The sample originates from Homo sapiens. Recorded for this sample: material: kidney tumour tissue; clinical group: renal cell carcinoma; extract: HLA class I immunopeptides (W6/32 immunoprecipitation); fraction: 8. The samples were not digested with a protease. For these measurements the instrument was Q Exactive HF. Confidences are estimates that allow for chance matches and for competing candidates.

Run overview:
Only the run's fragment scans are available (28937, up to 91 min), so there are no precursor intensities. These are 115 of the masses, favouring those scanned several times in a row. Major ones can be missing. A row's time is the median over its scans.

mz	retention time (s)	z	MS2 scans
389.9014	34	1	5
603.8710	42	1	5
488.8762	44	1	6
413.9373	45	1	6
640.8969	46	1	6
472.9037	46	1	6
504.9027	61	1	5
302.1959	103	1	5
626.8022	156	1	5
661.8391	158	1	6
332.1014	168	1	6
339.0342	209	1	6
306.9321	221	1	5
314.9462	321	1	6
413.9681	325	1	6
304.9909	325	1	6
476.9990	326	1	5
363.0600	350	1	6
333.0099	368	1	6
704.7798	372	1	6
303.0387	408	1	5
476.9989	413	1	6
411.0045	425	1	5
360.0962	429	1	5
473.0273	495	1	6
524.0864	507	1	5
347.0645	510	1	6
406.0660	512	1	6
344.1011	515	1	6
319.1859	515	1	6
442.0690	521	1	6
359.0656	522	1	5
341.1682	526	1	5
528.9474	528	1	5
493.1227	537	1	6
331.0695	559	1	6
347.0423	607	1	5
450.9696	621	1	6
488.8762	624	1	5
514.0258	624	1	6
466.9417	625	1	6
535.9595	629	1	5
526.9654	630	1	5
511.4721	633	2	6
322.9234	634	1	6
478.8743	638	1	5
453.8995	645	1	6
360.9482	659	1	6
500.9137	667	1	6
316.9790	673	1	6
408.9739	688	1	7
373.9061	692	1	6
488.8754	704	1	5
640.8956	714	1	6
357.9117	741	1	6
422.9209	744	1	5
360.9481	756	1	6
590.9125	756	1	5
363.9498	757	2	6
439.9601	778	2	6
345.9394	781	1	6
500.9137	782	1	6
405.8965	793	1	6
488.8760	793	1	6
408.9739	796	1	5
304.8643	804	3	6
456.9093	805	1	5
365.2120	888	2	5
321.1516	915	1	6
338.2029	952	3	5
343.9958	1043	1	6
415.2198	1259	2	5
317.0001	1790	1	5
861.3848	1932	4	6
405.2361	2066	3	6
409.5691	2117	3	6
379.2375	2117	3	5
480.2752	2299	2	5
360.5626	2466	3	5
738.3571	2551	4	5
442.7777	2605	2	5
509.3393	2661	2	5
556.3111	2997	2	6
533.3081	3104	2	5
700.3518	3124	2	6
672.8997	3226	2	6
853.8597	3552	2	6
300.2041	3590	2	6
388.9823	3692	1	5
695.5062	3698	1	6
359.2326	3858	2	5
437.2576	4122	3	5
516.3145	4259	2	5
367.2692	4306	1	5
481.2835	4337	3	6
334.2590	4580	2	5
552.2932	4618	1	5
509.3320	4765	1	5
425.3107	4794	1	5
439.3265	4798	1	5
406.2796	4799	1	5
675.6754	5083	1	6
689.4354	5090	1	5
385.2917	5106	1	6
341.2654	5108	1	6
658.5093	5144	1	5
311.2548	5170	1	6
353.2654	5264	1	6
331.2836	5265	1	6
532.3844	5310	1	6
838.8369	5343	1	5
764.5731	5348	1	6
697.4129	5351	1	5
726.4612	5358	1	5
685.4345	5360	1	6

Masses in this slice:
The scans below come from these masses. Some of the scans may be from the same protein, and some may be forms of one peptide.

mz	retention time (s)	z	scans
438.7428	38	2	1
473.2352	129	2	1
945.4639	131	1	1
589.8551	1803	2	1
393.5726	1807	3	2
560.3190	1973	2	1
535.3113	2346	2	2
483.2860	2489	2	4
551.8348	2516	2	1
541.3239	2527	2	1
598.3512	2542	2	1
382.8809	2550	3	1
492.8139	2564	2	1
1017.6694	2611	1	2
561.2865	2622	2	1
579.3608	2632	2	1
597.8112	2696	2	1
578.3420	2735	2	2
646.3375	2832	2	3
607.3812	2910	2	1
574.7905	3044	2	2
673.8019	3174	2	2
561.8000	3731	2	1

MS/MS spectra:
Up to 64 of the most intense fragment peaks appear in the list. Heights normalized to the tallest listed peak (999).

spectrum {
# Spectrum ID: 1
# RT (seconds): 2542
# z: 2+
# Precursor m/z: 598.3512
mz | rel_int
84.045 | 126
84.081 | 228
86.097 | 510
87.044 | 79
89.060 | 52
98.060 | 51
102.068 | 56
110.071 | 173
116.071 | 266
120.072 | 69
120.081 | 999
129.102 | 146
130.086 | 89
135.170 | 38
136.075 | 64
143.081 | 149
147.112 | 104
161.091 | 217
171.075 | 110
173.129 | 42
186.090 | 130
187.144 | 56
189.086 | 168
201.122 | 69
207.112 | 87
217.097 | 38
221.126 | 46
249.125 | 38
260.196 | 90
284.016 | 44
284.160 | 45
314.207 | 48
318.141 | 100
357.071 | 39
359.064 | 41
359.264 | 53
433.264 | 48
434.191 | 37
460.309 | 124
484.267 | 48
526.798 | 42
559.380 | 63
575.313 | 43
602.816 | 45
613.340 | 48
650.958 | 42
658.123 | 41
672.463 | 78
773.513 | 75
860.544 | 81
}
Ion assignments: [(84.081, "imm. K-NH3"), (86.097, "imm. L/I"), (120.081, "imm. F"), (129.102, "y1-H2O"), (130.086, "y1-NH3"), (147.112, "y1"), (161.091, "a2"), (171.075, "b2-H2O"), (173.129, "internal VT-CO"), (189.086, "b2"), (201.122, "internal VT"), (221.126, "internal TF-CO"), (249.125, "internal TF"), (260.196, "y2"), (314.207, "internal TLV"), (318.141, "b3-H2O"), (359.264, "y3"), (460.309, "y4"), (559.380, "y5"), (672.463, "y6"), (773.513, "y7"), (860.544, "y8")]
Candidate sequences: {"STFSTLVTVLK": "high"}
Protein: Autophagy-related protein 2 homolog A (ATG2A, Q2TAZ0)

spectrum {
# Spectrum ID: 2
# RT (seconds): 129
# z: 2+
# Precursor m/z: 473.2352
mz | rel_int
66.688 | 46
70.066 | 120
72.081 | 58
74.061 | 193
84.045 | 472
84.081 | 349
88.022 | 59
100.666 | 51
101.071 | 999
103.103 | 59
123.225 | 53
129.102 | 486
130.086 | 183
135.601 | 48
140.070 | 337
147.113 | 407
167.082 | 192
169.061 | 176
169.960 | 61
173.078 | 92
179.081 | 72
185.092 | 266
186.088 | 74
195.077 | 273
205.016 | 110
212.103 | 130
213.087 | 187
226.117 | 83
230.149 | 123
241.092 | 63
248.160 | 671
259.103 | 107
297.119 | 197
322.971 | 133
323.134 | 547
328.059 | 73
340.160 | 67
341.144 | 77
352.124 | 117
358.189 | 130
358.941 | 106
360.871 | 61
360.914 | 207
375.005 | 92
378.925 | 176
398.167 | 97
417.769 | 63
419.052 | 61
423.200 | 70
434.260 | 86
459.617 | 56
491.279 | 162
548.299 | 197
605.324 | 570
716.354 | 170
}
Ion assignments: [(72.081, "imm. V"), (74.061, "imm. T"), (84.045, "a1"), (84.081, "imm. K-NH3"), (101.071, "imm. Q"), (129.102, "y1-H2O"), (130.086, "y1-NH3"), (147.113, "y1"), (185.092, "a2"), (186.088, "internal QG"), (195.077, "b2-H2O"), (213.087, "b2"), (230.149, "y2-H2O"), (248.160, "y2"), (259.103, "internal GGGS"), (323.134, "b3-H2O"), (341.144, "b3"), (358.189, "y8-H2O²⁺"), (398.167, "b4"), (434.260, "y4"), (491.279, "y5"), (548.299, "y6"), (605.324, "y7"), (716.354, "y8-NH3")]
Candidate sequences: {"(pyro)-QTQGGGSVTK": "high"}
Protein: Prelamin-A/C (LMNA, P02545)

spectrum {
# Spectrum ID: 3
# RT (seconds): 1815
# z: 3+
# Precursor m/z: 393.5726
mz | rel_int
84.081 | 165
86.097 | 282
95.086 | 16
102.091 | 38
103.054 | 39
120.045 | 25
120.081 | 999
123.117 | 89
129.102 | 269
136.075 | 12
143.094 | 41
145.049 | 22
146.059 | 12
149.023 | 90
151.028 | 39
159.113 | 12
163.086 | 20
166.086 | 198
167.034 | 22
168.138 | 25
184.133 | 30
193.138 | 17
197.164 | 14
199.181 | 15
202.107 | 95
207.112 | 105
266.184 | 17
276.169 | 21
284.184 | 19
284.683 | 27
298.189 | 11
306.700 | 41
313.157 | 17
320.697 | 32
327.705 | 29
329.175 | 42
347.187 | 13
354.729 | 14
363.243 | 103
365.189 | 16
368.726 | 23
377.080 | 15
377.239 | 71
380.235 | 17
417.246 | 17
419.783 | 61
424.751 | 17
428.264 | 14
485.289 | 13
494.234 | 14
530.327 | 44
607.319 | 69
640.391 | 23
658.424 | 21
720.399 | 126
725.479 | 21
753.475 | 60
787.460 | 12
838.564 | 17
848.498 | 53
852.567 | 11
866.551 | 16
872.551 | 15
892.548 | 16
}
Ion assignments: [(84.081, "imm. K-NH3"), (86.097, "imm. L/I"), (120.081, "b2-H2O²⁺"), (166.086, "y1"), (313.157, "y2"), (320.697, "b5²⁺"), (368.726, "b6-NH3²⁺"), (377.239, "b6²⁺"), (640.391, "b5"), (725.479, "a6"), (753.475, "b6"), (838.564, "a7"), (866.551, "b7")]
Candidate sequences: {"KQRQVLIFF": "fairly high"}
Protein: Protocadherin beta-2 (PCDHB2, Q9Y5E7)

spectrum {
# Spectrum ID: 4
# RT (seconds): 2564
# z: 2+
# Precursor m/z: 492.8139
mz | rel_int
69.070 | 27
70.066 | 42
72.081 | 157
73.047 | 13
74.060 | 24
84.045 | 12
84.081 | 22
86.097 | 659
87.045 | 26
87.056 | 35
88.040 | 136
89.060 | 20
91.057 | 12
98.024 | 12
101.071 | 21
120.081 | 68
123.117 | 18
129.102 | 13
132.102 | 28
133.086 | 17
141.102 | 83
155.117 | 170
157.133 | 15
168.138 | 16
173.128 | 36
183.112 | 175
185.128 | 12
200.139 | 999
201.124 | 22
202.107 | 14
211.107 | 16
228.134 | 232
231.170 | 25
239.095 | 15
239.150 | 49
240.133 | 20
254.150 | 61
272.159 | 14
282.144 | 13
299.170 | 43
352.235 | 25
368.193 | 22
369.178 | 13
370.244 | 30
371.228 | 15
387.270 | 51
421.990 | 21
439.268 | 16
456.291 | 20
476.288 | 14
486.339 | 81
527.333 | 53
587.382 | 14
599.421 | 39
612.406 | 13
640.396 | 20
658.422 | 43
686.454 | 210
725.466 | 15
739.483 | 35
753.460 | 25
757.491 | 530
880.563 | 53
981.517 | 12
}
Ion assignments: [(72.081, "imm. V"), (86.097, "imm. L/I"), (87.056, "a1"), (157.133, "internal IA-CO"), (173.128, "internal SL-CO"), (183.112, "internal SL-H2O"), (185.128, "internal IA"), (200.139, "a2"), (201.124, "internal SL"), (211.107, "b2-NH3"), (228.134, "b2"), (231.170, "y2"), (254.150, "internal IAS-H2O"), (272.159, "internal IAS"), (282.144, "b3-NH3"), (299.170, "b3"), (368.193, "b4-H2O"), (369.178, "b4-NH3"), (370.244, "y3-NH3"), (371.228, "internal ASLV"), (387.270, "y3"), (456.291, "internal SLVR"), (486.339, "y4"), (599.421, "y5"), (686.454, "y6"), (739.483, "y7-H2O"), (757.491, "y7")]
Candidate sequences: {"NIASLVRLV": "high"}
Protein: BTB/POZ domain-containing protein KCTD2 (KCTD2, Q14681)

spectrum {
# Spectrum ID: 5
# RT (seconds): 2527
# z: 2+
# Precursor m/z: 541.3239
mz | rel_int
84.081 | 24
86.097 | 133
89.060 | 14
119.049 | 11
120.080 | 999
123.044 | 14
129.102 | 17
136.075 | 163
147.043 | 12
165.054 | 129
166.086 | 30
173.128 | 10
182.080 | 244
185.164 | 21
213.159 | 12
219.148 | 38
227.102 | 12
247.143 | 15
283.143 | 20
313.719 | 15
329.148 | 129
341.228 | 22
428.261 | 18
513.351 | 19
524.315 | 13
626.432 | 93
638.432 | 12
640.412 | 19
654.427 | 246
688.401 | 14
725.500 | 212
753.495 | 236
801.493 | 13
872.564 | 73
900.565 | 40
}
Ion assignments: [(86.097, "imm. L/I"), (120.080, "imm. F"), (136.075, "imm. Y"), (182.080, "y1"), (185.164, "internal LV-CO"), (213.159, "internal LV"), (219.148, "internal VF-CO"), (247.143, "internal VF"), (329.148, "y2"), (341.228, "b3"), (428.261, "b4"), (524.315, "b5-NH3"), (626.432, "a6"), (654.427, "b6"), (725.500, "a7"), (753.495, "b7"), (872.564, "a8"), (900.565, "b8")]
Candidate sequences: {"IARSLLVFY": "high"}
Protein: ATP-binding cassette sub-family C member 4 (ABCC4, O15439)

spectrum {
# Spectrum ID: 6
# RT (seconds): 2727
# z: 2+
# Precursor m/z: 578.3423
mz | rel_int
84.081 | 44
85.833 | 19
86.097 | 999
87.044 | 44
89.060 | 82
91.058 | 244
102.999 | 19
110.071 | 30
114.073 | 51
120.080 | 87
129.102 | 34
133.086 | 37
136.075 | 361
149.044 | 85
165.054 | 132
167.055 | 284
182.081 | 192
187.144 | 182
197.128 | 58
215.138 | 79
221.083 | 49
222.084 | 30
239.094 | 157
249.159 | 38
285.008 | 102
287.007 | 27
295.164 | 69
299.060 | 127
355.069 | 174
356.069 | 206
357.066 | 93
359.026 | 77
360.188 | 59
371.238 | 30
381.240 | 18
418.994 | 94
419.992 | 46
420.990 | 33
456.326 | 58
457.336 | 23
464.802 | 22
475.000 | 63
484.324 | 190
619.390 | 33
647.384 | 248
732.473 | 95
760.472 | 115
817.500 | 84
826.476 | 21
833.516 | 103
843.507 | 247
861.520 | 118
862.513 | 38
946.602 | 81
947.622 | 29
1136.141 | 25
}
Ion assignments: [(86.097, "imm. L/I"), (136.075, "imm. Y"), (182.081, "y1"), (187.144, "internal TL-CO"), (197.128, "internal TL-H2O"), (215.138, "internal TL"), (295.164, "y2"), (371.238, "b3"), (456.326, "a4"), (484.324, "b4"), (619.390, "a5"), (647.384, "b5"), (732.473, "a6"), (760.472, "b6"), (843.507, "b7-H2O"), (861.520, "b7")]
Candidate sequences: {"RTLIYITLY": "high"}
Protein: Actin-related protein 2/3 complex subunit 3 (ARPC3, O15145)

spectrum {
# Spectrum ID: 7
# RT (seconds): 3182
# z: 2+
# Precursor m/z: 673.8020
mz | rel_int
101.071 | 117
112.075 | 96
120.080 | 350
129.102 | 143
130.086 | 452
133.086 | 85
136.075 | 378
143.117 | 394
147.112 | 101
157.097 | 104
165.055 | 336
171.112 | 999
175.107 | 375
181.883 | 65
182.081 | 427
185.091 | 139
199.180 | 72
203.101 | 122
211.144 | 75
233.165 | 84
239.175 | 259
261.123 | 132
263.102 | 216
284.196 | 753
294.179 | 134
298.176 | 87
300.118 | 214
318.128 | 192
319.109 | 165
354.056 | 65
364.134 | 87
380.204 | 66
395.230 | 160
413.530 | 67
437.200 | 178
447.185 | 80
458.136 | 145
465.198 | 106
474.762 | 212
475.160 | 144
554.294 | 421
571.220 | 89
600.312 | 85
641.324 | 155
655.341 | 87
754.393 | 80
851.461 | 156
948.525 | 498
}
Ion assignments: nothing assigned
Candidate sequences: unknown

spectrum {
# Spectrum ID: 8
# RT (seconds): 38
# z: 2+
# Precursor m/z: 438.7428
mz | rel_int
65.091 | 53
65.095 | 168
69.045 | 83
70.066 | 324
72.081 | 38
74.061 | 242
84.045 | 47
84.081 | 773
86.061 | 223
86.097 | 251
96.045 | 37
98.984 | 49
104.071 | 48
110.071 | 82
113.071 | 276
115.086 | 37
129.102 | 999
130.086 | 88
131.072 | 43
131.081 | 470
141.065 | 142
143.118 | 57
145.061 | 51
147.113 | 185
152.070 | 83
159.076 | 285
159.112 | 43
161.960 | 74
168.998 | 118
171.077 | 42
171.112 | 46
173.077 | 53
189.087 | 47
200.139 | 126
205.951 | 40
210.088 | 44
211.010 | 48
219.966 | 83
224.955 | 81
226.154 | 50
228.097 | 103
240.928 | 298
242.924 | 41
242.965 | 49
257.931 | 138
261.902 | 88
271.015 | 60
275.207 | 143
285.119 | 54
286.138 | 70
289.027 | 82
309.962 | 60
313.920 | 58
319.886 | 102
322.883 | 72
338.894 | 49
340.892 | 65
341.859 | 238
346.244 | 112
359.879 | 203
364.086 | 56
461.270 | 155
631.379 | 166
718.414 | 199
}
Ion assignments: [(74.061, "imm. T"), (84.081, "imm. K-NH3"), (86.097, "imm. L/I"), (129.102, "y1-H2O"), (130.086, "y1-NH3"), (131.081, "a2"), (141.065, "b2-H2O"), (147.113, "y1"), (159.076, "b2"), (228.097, "b3-H2O"), (275.207, "y2"), (285.119, "b4-H2O"), (286.138, "internal GID"), (346.244, "y3"), (461.270, "y4"), (631.379, "y6"), (718.414, "y7")]
Candidate sequences: {"GTSGIDAKK": "high"}
Protein: V-type proton ATPase subunit B, brain isoform (ATP6V1B2, P21281)

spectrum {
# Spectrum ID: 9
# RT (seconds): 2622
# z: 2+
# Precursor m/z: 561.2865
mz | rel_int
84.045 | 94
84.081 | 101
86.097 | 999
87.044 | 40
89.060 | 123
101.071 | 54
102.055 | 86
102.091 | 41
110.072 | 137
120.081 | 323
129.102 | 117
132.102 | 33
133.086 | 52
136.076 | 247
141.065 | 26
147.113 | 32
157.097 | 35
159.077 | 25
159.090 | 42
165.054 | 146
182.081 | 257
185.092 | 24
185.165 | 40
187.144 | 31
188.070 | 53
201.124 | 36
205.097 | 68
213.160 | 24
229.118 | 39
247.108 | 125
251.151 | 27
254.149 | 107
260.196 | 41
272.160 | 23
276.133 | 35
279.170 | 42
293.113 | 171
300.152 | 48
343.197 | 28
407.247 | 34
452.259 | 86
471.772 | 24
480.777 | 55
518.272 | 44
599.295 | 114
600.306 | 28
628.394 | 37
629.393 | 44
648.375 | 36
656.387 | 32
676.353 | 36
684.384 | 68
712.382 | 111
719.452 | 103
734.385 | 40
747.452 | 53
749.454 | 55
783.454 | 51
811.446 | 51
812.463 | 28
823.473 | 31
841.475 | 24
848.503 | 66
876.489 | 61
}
Ion assignments: [(84.045, "a1"), (86.097, "imm. L/I"), (101.071, "imm. Q"), (102.055, "imm. E"), (136.076, "imm. Y"), (182.081, "y1"), (185.165, "internal LV-CO"), (201.124, "internal VE-CO"), (213.160, "internal LV"), (229.118, "internal VE"), (293.113, "y2-H2O"), (300.152, "b5²⁺"), (452.259, "b4"), (599.295, "b5"), (684.384, "a6"), (712.382, "b6"), (747.452, "b7-CH4SO"), (783.454, "a7"), (811.446, "b7"), (876.489, "b8-CH4SO")]
Candidate sequences: {"(pyro)-QLARM(ox)LVEY": "high"}
Protein: Regulation of nuclear pre-mRNA domain-containing protein 1B (RPRD1B, Q9NQG5)

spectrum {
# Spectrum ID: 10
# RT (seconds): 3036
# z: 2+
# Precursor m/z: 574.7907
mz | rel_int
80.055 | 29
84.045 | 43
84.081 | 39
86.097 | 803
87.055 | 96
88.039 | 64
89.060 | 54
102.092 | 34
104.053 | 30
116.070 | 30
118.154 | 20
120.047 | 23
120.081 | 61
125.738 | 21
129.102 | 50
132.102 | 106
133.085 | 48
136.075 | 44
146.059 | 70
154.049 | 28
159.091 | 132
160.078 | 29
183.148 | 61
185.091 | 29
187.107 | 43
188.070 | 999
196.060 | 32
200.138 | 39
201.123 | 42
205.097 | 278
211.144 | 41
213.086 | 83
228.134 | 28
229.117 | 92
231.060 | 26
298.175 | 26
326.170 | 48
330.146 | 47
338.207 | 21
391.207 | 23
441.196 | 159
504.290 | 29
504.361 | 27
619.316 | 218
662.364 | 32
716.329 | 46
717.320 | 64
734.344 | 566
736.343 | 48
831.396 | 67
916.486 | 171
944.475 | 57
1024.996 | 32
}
Ion assignments: [(86.097, "imm. L/I"), (88.039, "imm. D"), (120.081, "imm. F"), (159.091, "imm. W"), (183.148, "internal PI-CO"), (185.091, "internal DP-CO"), (201.123, "internal LD-CO"), (205.097, "y1"), (211.144, "internal PI"), (213.086, "internal DP"), (229.117, "internal LD"), (231.060, "internal DD"), (326.170, "internal DPI"), (391.207, "b3"), (441.196, "internal LDDP"), (504.290, "b4"), (619.316, "b5"), (716.329, "b6-H2O"), (717.320, "b6-NH3"), (734.344, "b6"), (831.396, "b7"), (916.486, "a8"), (944.475, "b8")]
Candidate sequences: {"RSFLDDPIW": "high"}
Protein: Cytoplasmic FMR1-interacting protein 1 (CYFIP1, Q7L576)

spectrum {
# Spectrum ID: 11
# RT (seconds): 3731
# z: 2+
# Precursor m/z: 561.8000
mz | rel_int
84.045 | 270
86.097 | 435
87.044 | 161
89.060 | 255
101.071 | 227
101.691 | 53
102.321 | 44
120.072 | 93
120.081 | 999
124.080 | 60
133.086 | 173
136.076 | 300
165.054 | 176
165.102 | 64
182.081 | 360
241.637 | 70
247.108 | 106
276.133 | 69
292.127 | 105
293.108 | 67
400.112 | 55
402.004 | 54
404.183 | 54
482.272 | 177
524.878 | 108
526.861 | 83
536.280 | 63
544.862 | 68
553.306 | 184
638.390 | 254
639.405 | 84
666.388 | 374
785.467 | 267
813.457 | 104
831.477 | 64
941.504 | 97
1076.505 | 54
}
Ion assignments: [(84.045, "a1"), (86.097, "imm. L/I"), (101.071, "imm. Q"), (120.081, "imm. F"), (136.076, "imm. Y"), (182.081, "y1"), (241.637, "b4²⁺"), (276.133, "internal FQ"), (292.127, "y2-H2O"), (293.108, "y2-NH3"), (482.272, "b4"), (536.280, "b5-NH3"), (553.306, "b5"), (638.390, "a6"), (666.388, "b6"), (785.467, "a7"), (813.457, "b7"), (941.504, "b8")]
Candidate sequences: {"(pyro)-QTLRALFQY": "high"}
Protein: Ubiquitin-associated and SH3 domain-containing protein A (UBASH3A, P57075)

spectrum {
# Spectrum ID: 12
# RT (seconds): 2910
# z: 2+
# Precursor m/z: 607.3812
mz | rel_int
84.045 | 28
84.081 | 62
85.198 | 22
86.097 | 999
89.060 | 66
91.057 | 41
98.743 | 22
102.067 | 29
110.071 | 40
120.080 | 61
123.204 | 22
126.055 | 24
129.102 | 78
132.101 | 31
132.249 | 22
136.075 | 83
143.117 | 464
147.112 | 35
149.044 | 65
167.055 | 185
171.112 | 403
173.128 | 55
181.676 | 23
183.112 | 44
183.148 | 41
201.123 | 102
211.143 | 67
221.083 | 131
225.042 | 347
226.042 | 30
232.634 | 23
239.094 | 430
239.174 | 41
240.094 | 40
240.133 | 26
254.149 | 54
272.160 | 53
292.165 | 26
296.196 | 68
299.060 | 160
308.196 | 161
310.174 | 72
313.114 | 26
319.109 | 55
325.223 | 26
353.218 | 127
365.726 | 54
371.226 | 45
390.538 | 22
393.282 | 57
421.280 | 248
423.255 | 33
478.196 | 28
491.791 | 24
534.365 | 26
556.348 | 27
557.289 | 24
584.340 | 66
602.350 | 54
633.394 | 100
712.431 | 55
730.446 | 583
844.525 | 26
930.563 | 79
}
Ion assignments: [(84.081, "imm. K-NH3"), (86.097, "imm. L/I"), (129.102, "y1-H2O"), (136.075, "imm. Y"), (143.117, "a2"), (147.112, "y1"), (171.112, "b2"), (173.128, "internal IS-CO"), (183.112, "internal IS-H2O"), (183.148, "internal LP-CO"), (201.123, "internal IS"), (211.143, "internal LP"), (292.165, "y2-H2O"), (308.196, "internal LPP"), (310.174, "y2"), (353.218, "b4-H2O"), (365.726, "y6²⁺"), (371.226, "b4"), (421.280, "internal LPPL"), (423.255, "y3"), (584.340, "internal PPLIY"), (633.394, "y5"), (730.446, "y6"), (930.563, "y8")]
Candidate sequences: {"AVISLPPLIYK": "high"}
Protein: Alpha-2B adrenergic receptor (ADRA2B, P18089)

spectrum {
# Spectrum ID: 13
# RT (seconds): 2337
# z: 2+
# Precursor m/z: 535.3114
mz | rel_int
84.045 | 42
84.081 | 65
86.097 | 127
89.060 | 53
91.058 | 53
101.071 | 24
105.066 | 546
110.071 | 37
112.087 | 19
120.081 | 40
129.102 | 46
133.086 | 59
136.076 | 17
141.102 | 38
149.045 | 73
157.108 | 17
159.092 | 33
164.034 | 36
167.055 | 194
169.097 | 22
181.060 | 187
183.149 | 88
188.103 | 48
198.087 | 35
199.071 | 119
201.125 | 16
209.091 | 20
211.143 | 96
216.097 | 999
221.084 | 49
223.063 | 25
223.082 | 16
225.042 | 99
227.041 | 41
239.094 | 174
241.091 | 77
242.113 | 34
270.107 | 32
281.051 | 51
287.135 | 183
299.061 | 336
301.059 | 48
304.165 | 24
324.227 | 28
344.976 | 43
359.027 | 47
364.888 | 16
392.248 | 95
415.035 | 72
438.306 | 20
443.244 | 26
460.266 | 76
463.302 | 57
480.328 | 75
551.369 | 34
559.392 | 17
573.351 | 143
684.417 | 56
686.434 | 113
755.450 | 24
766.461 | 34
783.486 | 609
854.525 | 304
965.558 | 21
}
Ion assignments: [(84.045, "imm. Q-NH3"), (86.097, "imm. L/I"), (101.071, "imm. Q"), (112.087, "imm. R-NH3"), (141.102, "internal AP-CO"), (159.092, "imm. W"), (169.097, "internal AP"), (183.149, "internal PL-CO"), (188.103, "a2"), (198.087, "b2-H2O"), (199.071, "b2-NH3"), (211.143, "internal PL"), (216.097, "b2"), (270.107, "b3-NH3"), (287.135, "b3"), (304.165, "y2"), (324.227, "internal PLL"), (392.248, "y6²⁺"), (443.244, "y3-NH3"), (460.266, "y3"), (480.328, "internal PLLR"), (573.351, "y4"), (686.434, "y5"), (766.461, "b7"), (783.486, "y6"), (854.525, "y7"), (965.558, "y8-NH3")]
Candidate sequences: {"SQAPLLRWV": "high"}
Protein: Heme oxygenase 1 (HMOX1, P09601)

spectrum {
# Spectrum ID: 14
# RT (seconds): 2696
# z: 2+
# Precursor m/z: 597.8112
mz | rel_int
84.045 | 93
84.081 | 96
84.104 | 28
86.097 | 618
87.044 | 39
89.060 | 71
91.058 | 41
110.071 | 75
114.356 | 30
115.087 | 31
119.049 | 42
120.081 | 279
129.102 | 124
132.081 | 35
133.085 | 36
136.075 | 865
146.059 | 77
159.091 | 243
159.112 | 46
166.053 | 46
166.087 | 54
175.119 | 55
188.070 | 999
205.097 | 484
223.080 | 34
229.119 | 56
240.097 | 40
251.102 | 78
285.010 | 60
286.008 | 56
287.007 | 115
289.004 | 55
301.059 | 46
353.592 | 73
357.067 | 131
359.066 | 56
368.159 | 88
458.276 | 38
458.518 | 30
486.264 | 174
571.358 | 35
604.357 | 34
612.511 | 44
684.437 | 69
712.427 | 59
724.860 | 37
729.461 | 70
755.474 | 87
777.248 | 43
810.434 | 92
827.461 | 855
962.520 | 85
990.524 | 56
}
Ion assignments: [(84.045, "imm. E-H2O"), (86.097, "imm. L/I"), (136.075, "imm. Y"), (159.091, "imm. W"), (205.097, "y1"), (229.119, "internal LD"), (368.159, "y2"), (486.264, "b4"), (684.437, "a6"), (712.427, "b6"), (810.434, "b7-NH3"), (827.461, "b7"), (990.524, "b8")]
Candidate sequences: {"RVTEILDYW": "medium"}
Protein: Conserved oligomeric Golgi complex subunit 4 (COG4, Q9H9E3), if the peptide is right

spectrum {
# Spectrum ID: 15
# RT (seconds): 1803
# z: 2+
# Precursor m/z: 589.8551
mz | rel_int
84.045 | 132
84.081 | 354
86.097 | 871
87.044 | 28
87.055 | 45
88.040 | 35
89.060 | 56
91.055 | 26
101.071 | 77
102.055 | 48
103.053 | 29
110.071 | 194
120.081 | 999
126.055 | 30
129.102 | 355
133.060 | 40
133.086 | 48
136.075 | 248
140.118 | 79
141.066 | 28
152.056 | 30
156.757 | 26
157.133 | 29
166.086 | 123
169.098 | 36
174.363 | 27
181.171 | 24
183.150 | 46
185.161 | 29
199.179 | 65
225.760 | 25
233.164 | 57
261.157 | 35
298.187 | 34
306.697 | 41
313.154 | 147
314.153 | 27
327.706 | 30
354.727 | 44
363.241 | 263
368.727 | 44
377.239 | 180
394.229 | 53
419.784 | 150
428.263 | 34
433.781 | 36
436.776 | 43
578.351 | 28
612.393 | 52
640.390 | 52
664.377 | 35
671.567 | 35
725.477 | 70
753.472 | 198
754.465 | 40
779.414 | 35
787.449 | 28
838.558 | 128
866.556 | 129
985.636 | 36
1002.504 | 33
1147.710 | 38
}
Same neutral mass as scan 3, at another charge and at about the same time. Recurring here: scan 3's b5, b6, b6²⁺, b7, y1 and y2.
Ion assignments: [(84.045, "imm. Q-NH3"), (84.081, "imm. K-NH3"), (86.097, "imm. L/I"), (101.071, "imm. Q"), (120.081, "imm. F"), (166.086, "y1"), (313.154, "y2"), (368.727, "b6-NH3²⁺"), (377.239, "b6²⁺"), (433.781, "b7²⁺"), (612.393, "a5"), (640.390, "b5"), (725.477, "a6"), (753.472, "b6"), (838.558, "a7"), (866.556, "b7")]
Candidate sequences: {"KQRQVLIFF": "fairly high", "LNRKQLIFF": "very low"}
More than one peptide fits the precursor and some of the fragments.
Protein: Protocadherin beta-2 (PCDHB2, Q9Y5E7)

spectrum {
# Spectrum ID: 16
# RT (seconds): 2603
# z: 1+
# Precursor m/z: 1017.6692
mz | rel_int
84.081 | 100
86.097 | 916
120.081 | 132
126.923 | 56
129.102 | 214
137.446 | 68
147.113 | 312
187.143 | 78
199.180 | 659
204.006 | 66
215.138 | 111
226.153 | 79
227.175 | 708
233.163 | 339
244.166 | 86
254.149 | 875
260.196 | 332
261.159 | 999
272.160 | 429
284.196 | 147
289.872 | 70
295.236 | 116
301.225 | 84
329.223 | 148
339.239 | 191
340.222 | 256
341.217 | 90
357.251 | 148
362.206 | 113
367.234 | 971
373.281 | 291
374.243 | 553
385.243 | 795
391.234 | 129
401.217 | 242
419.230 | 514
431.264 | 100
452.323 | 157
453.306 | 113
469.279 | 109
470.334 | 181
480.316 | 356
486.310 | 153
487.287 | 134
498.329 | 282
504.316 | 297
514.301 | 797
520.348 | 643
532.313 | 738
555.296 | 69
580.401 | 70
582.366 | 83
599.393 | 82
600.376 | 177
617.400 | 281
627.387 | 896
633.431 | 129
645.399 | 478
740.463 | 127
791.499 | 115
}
Ion assignments: [(84.081, "imm. K-NH3"), (86.097, "imm. L/I"), (120.081, "imm. F"), (129.102, "y1-H2O"), (147.113, "y1"), (187.143, "internal TI-CO"), (199.180, "a2"), (215.138, "internal TI"), (227.175, "b2"), (233.163, "internal IF-CO"), (254.149, "internal IGT-H2O"), (260.196, "y2"), (261.159, "internal IF"), (272.160, "internal IGT"), (284.196, "b3"), (357.251, "a4"), (362.206, "internal TIF"), (367.234, "b4-H2O"), (373.281, "y3"), (374.243, "internal IFI"), (385.243, "b4"), (419.230, "internal GTIF"), (470.334, "a5"), (480.316, "b5-H2O"), (498.329, "b5"), (520.348, "y4"), (617.400, "a6"), (627.387, "b6-H2O"), (633.431, "y5"), (645.399, "b6"), (740.463, "b7-H2O"), (791.499, "y7")]
Candidate sequences: {"IIGTIFIIK": "high"}
Protein: HLA class II histocompatibility antigen, DR alpha chain (HLA-DRA, P01903)

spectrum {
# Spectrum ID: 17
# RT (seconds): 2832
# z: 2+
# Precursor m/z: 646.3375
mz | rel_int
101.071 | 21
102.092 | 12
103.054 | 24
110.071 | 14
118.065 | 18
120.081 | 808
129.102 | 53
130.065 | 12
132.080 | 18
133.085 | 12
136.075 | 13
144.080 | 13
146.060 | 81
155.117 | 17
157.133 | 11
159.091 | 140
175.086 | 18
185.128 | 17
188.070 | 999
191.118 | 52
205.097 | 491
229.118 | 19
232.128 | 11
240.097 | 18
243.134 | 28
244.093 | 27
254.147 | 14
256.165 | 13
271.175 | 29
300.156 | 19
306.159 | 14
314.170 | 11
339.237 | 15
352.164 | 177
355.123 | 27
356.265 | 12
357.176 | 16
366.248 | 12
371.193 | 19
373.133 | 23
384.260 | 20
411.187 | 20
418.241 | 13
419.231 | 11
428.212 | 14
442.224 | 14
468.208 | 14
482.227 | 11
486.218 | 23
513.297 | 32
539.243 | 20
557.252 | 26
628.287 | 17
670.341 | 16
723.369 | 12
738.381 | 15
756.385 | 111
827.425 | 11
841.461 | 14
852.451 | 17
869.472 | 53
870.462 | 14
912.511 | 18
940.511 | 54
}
Ion assignments: [(101.071, "imm. Q"), (120.081, "imm. F"), (157.133, "internal AL-CO"), (159.091, "imm. W"), (185.128, "internal AL"), (205.097, "y1"), (229.118, "internal DL"), (243.134, "internal LE"), (244.093, "internal QD"), (254.147, "b3-NH3"), (256.165, "internal AAL"), (271.175, "b3"), (300.156, "internal DLA"), (314.170, "internal ALE"), (352.164, "y2"), (355.123, "internal EQD-H2O"), (356.265, "a4"), (357.176, "internal QDL"), (366.248, "b4-H2O"), (371.193, "internal LEQ"), (373.133, "internal EQD"), (384.260, "b4"), (428.212, "internal QDLA"), (486.218, "internal LEQD"), (513.297, "b5"), (738.381, "b7-H2O"), (756.385, "b7"), (852.451, "b8-NH3"), (869.472, "b8"), (912.511, "a9"), (940.511, "b9")]
Candidate sequences: {"KAALEQDLAFW": "high"}
Protein: Heme oxygenase 1 (HMOX1, P09601)

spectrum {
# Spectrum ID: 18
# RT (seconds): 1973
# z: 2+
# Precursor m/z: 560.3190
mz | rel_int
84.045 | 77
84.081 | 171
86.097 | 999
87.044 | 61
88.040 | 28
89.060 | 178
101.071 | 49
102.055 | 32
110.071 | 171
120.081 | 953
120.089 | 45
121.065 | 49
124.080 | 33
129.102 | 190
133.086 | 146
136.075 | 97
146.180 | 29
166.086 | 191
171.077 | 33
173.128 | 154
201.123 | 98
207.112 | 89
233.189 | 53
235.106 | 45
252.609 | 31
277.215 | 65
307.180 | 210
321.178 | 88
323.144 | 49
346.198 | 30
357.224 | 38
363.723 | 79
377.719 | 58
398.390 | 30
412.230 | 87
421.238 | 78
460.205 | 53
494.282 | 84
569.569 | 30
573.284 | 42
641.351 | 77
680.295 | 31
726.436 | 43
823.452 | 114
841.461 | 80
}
Ion assignments: [(86.097, "imm. L/I"), (110.071, "imm. H"), (120.081, "imm. F"), (166.086, "y1"), (173.128, "a2"), (201.123, "b2"), (321.178, "b5²⁺"), (357.224, "b3"), (377.719, "b6²⁺"), (412.230, "b7-H2O²⁺"), (421.238, "b7²⁺"), (494.282, "b4"), (641.351, "b5"), (823.452, "b7-H2O"), (841.461, "b7")]
Candidate sequences: {"LSRHFLSIF": "high"}
Protein: BBSome complex assembly protein BBS10 (BBS10, Q8TAM1)

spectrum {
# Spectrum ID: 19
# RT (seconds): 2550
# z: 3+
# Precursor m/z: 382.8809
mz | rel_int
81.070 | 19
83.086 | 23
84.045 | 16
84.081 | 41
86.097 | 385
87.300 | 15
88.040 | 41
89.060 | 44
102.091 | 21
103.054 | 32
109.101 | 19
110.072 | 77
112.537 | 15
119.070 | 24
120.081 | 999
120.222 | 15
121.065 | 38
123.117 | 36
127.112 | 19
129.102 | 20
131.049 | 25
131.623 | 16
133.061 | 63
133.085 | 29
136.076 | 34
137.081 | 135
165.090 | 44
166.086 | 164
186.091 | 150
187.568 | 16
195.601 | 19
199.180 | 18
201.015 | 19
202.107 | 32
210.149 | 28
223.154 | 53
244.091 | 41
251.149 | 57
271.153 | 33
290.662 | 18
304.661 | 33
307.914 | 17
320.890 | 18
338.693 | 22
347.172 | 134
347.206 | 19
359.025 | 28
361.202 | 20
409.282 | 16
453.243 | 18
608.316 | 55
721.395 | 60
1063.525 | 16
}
Ion assignments: [(84.045, "imm. Q-NH3"), (84.081, "imm. K-NH3"), (86.097, "imm. L/I"), (88.040, "a1"), (110.072, "imm. H"), (120.081, "imm. F"), (166.086, "y1"), (223.154, "internal HL-CO"), (244.091, "b2"), (251.149, "internal HL"), (304.661, "b5²⁺"), (338.693, "y5²⁺"), (361.202, "b6²⁺"), (453.243, "b4-H2O"), (608.316, "b5"), (721.395, "b6")]
Candidate sequences: {"DQKVHLIFF": "medium"}
Protein: CST complex subunit CTC1 (CTC1, Q2NKJ3), if the peptide is right

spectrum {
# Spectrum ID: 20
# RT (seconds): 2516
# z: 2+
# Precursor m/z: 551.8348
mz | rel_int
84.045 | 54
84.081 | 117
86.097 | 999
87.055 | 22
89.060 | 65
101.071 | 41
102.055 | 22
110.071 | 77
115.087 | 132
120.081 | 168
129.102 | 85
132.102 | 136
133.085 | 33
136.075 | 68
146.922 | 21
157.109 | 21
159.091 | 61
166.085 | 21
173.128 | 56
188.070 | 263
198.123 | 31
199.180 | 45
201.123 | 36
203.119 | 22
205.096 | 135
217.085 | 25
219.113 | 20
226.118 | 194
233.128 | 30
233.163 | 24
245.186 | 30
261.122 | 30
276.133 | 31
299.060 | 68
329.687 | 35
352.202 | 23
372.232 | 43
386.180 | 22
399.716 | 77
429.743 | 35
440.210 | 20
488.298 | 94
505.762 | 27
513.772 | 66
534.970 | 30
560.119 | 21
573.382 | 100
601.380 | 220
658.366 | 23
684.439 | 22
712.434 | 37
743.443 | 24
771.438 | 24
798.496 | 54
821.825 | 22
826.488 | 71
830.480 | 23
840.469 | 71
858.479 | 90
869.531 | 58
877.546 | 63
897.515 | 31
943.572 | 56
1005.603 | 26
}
Ion assignments: [(84.045, "imm. Q-NH3"), (86.097, "imm. L/I"), (101.071, "imm. Q"), (132.102, "y1"), (136.075, "imm. Y"), (198.123, "a2"), (226.118, "b2"), (245.186, "y2"), (329.687, "b5²⁺"), (429.743, "b7²⁺"), (658.366, "b5"), (771.438, "b6"), (830.480, "a7"), (840.469, "b7-H2O"), (858.479, "b7"), (877.546, "y7"), (1005.603, "y8")]
Candidate sequences: {"PQYRLISIL": "fairly high"}
Protein: Leucine-rich repeat-containing protein 49 (LRRC49, Q8IUZ0)

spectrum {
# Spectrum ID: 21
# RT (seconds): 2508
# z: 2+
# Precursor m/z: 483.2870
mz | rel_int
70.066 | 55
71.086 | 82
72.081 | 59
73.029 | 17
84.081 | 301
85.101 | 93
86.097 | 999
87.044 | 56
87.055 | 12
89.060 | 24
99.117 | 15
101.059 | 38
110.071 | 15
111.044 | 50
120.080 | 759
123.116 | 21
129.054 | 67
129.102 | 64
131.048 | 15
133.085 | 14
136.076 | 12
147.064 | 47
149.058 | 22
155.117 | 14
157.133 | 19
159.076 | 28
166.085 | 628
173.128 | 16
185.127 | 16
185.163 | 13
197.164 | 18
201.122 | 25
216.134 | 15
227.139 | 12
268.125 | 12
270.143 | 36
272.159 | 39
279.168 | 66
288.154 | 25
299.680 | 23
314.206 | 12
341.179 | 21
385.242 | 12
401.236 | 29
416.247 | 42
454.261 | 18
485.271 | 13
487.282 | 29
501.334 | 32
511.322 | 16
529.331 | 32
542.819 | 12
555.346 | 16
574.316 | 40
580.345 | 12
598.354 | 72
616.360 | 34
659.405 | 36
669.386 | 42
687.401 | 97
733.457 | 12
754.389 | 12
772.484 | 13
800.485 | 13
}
Ion assignments: [(84.081, "imm. K-NH3"), (86.097, "imm. L/I"), (120.080, "imm. F"), (157.133, "internal AL-CO"), (159.076, "internal SA"), (166.085, "y1"), (173.128, "internal SL-CO"), (185.127, "internal AL"), (201.122, "internal SL"), (216.134, "b2"), (270.143, "internal SSL-H2O"), (272.159, "internal ISA"), (279.168, "y2"), (288.154, "internal SSL"), (299.680, "b6-H2O²⁺"), (314.206, "internal SLI"), (385.242, "internal LISA"), (401.236, "internal SSLI"), (416.247, "b4"), (501.334, "a5"), (511.322, "b5-H2O"), (529.331, "b5"), (598.354, "b6-H2O"), (616.360, "b6"), (659.405, "a7"), (669.386, "b7-H2O"), (687.401, "b7"), (772.484, "a8"), (800.485, "b8")]
Candidate sequences: {"KSSLISALF": "fairly high"}
Protein: ATP-binding cassette sub-family C member 4 (ABCC4, O15439)

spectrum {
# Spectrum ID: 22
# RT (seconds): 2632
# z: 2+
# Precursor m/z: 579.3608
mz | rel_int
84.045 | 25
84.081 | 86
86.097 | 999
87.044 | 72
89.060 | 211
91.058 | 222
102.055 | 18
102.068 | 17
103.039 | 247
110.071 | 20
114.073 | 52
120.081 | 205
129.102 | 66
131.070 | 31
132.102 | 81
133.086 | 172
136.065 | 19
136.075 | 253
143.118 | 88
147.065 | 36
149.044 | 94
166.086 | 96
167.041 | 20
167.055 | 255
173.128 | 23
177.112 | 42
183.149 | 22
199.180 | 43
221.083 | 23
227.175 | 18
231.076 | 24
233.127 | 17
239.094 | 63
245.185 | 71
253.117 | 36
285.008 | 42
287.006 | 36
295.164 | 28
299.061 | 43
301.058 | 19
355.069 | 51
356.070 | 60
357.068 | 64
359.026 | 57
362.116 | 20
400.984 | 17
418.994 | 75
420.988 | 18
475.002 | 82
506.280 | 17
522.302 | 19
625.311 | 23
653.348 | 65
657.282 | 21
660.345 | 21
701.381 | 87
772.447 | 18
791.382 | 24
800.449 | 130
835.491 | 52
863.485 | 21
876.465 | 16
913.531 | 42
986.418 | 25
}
Ion assignments: [(84.045, "imm. E-H2O"), (84.081, "imm. K-NH3"), (86.097, "imm. L/I"), (102.055, "imm. E"), (132.102, "y1"), (227.175, "y2-H2O"), (245.185, "y2"), (701.381, "b7"), (800.449, "b8"), (913.531, "b9")]
Candidate sequences: {"KTAVETAVLLL": "fairly high"}
Protein: T-complex protein 1 subunit gamma (CCT3, P49368)

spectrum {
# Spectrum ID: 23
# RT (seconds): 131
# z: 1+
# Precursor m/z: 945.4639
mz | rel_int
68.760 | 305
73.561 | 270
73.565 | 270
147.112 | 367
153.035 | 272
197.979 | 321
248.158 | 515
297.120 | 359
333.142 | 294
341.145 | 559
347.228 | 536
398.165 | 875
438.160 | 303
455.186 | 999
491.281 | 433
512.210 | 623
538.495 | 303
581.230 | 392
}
The same neutral mass as scan 2, at another charge and at about the same time. Recurring here: scan 2's b3, b4, y1, y2 and y5.
Ion assignments: [(147.112, "y1"), (248.158, "y2"), (341.145, "b3"), (347.228, "y3"), (398.165, "b4"), (438.160, "b5-NH3"), (455.186, "b5"), (491.281, "y5"), (512.210, "b6"), (581.230, "b7-H2O")]
Candidate sequences: {"(pyro)-QTQGGGSVTK": "high"}
Protein: Prelamin-A/C (LMNA, P02545)

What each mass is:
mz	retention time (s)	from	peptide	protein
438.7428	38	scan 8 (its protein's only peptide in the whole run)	GTSGIDAKK	ATP6V1B2 (rests on one peptide)
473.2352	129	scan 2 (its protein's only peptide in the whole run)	(pyro)-QTQGGGSVTK	LMNA (rests on one peptide)
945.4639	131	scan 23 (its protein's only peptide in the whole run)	(pyro)-QTQGGGSVTK	LMNA (rests on one peptide)
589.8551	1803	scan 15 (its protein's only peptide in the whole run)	KQRQVLIFF	PCDHB2 (rests on one peptide)
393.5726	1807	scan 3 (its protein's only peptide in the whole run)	KQRQVLIFF	PCDHB2 (rests on one peptide)
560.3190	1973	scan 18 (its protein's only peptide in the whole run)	LSRHFLSIF	BBS10 (rests on one peptide)
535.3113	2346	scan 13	SQAPLLRWV	HMOX1
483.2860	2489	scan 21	KSSLISALF	ABCC4
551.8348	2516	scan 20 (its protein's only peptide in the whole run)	PQYRLISIL	LRRC49 (rests on one peptide)
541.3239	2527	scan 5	IARSLLVFY	ABCC4
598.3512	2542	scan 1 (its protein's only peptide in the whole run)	STFSTLVTVLK	ATG2A (rests on one peptide)
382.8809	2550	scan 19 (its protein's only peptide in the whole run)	DQKVHLIFF (uncertain)	CTC1, if the peptide is right (rests on one peptide)
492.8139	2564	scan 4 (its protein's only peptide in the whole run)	NIASLVRLV	KCTD2 (rests on one peptide)
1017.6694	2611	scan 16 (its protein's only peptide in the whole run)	IIGTIFIIK	HLA-DRA (rests on one peptide)
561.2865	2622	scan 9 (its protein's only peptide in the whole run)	(pyro)-QLARM(ox)LVEY	RPRD1B (rests on one peptide)
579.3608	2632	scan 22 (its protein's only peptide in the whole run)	KTAVETAVLLL	CCT3 (rests on one peptide)
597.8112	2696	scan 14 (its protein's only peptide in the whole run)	RVTEILDYW (uncertain)	COG4, if the peptide is right (rests on one peptide)
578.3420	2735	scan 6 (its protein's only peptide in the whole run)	RTLIYITLY	ARPC3 (rests on one peptide)
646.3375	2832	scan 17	KAALEQDLAFW	HMOX1
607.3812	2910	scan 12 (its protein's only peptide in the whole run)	AVISLPPLIYK	ADRA2B (rests on one peptide)
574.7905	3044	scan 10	RSFLDDPIW	CYFIP1
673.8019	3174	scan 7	not assigned	-
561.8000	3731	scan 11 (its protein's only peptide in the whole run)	(pyro)-QTLRALFQY	UBASH3A (rests on one peptide)

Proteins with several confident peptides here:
- Scans 5 and 21: 2 peptides of ATP-binding cassette sub-family C member 4 (ABCC4, O15439). These scans cover residues 780-788 and 1081-1089 of its 1325 residues.
- Scans 13 and 17: 2 peptides of Heme oxygenase 1 (HMOX1, P09601). These scans cover residues 86-96 and 263-271 of its 288 residues.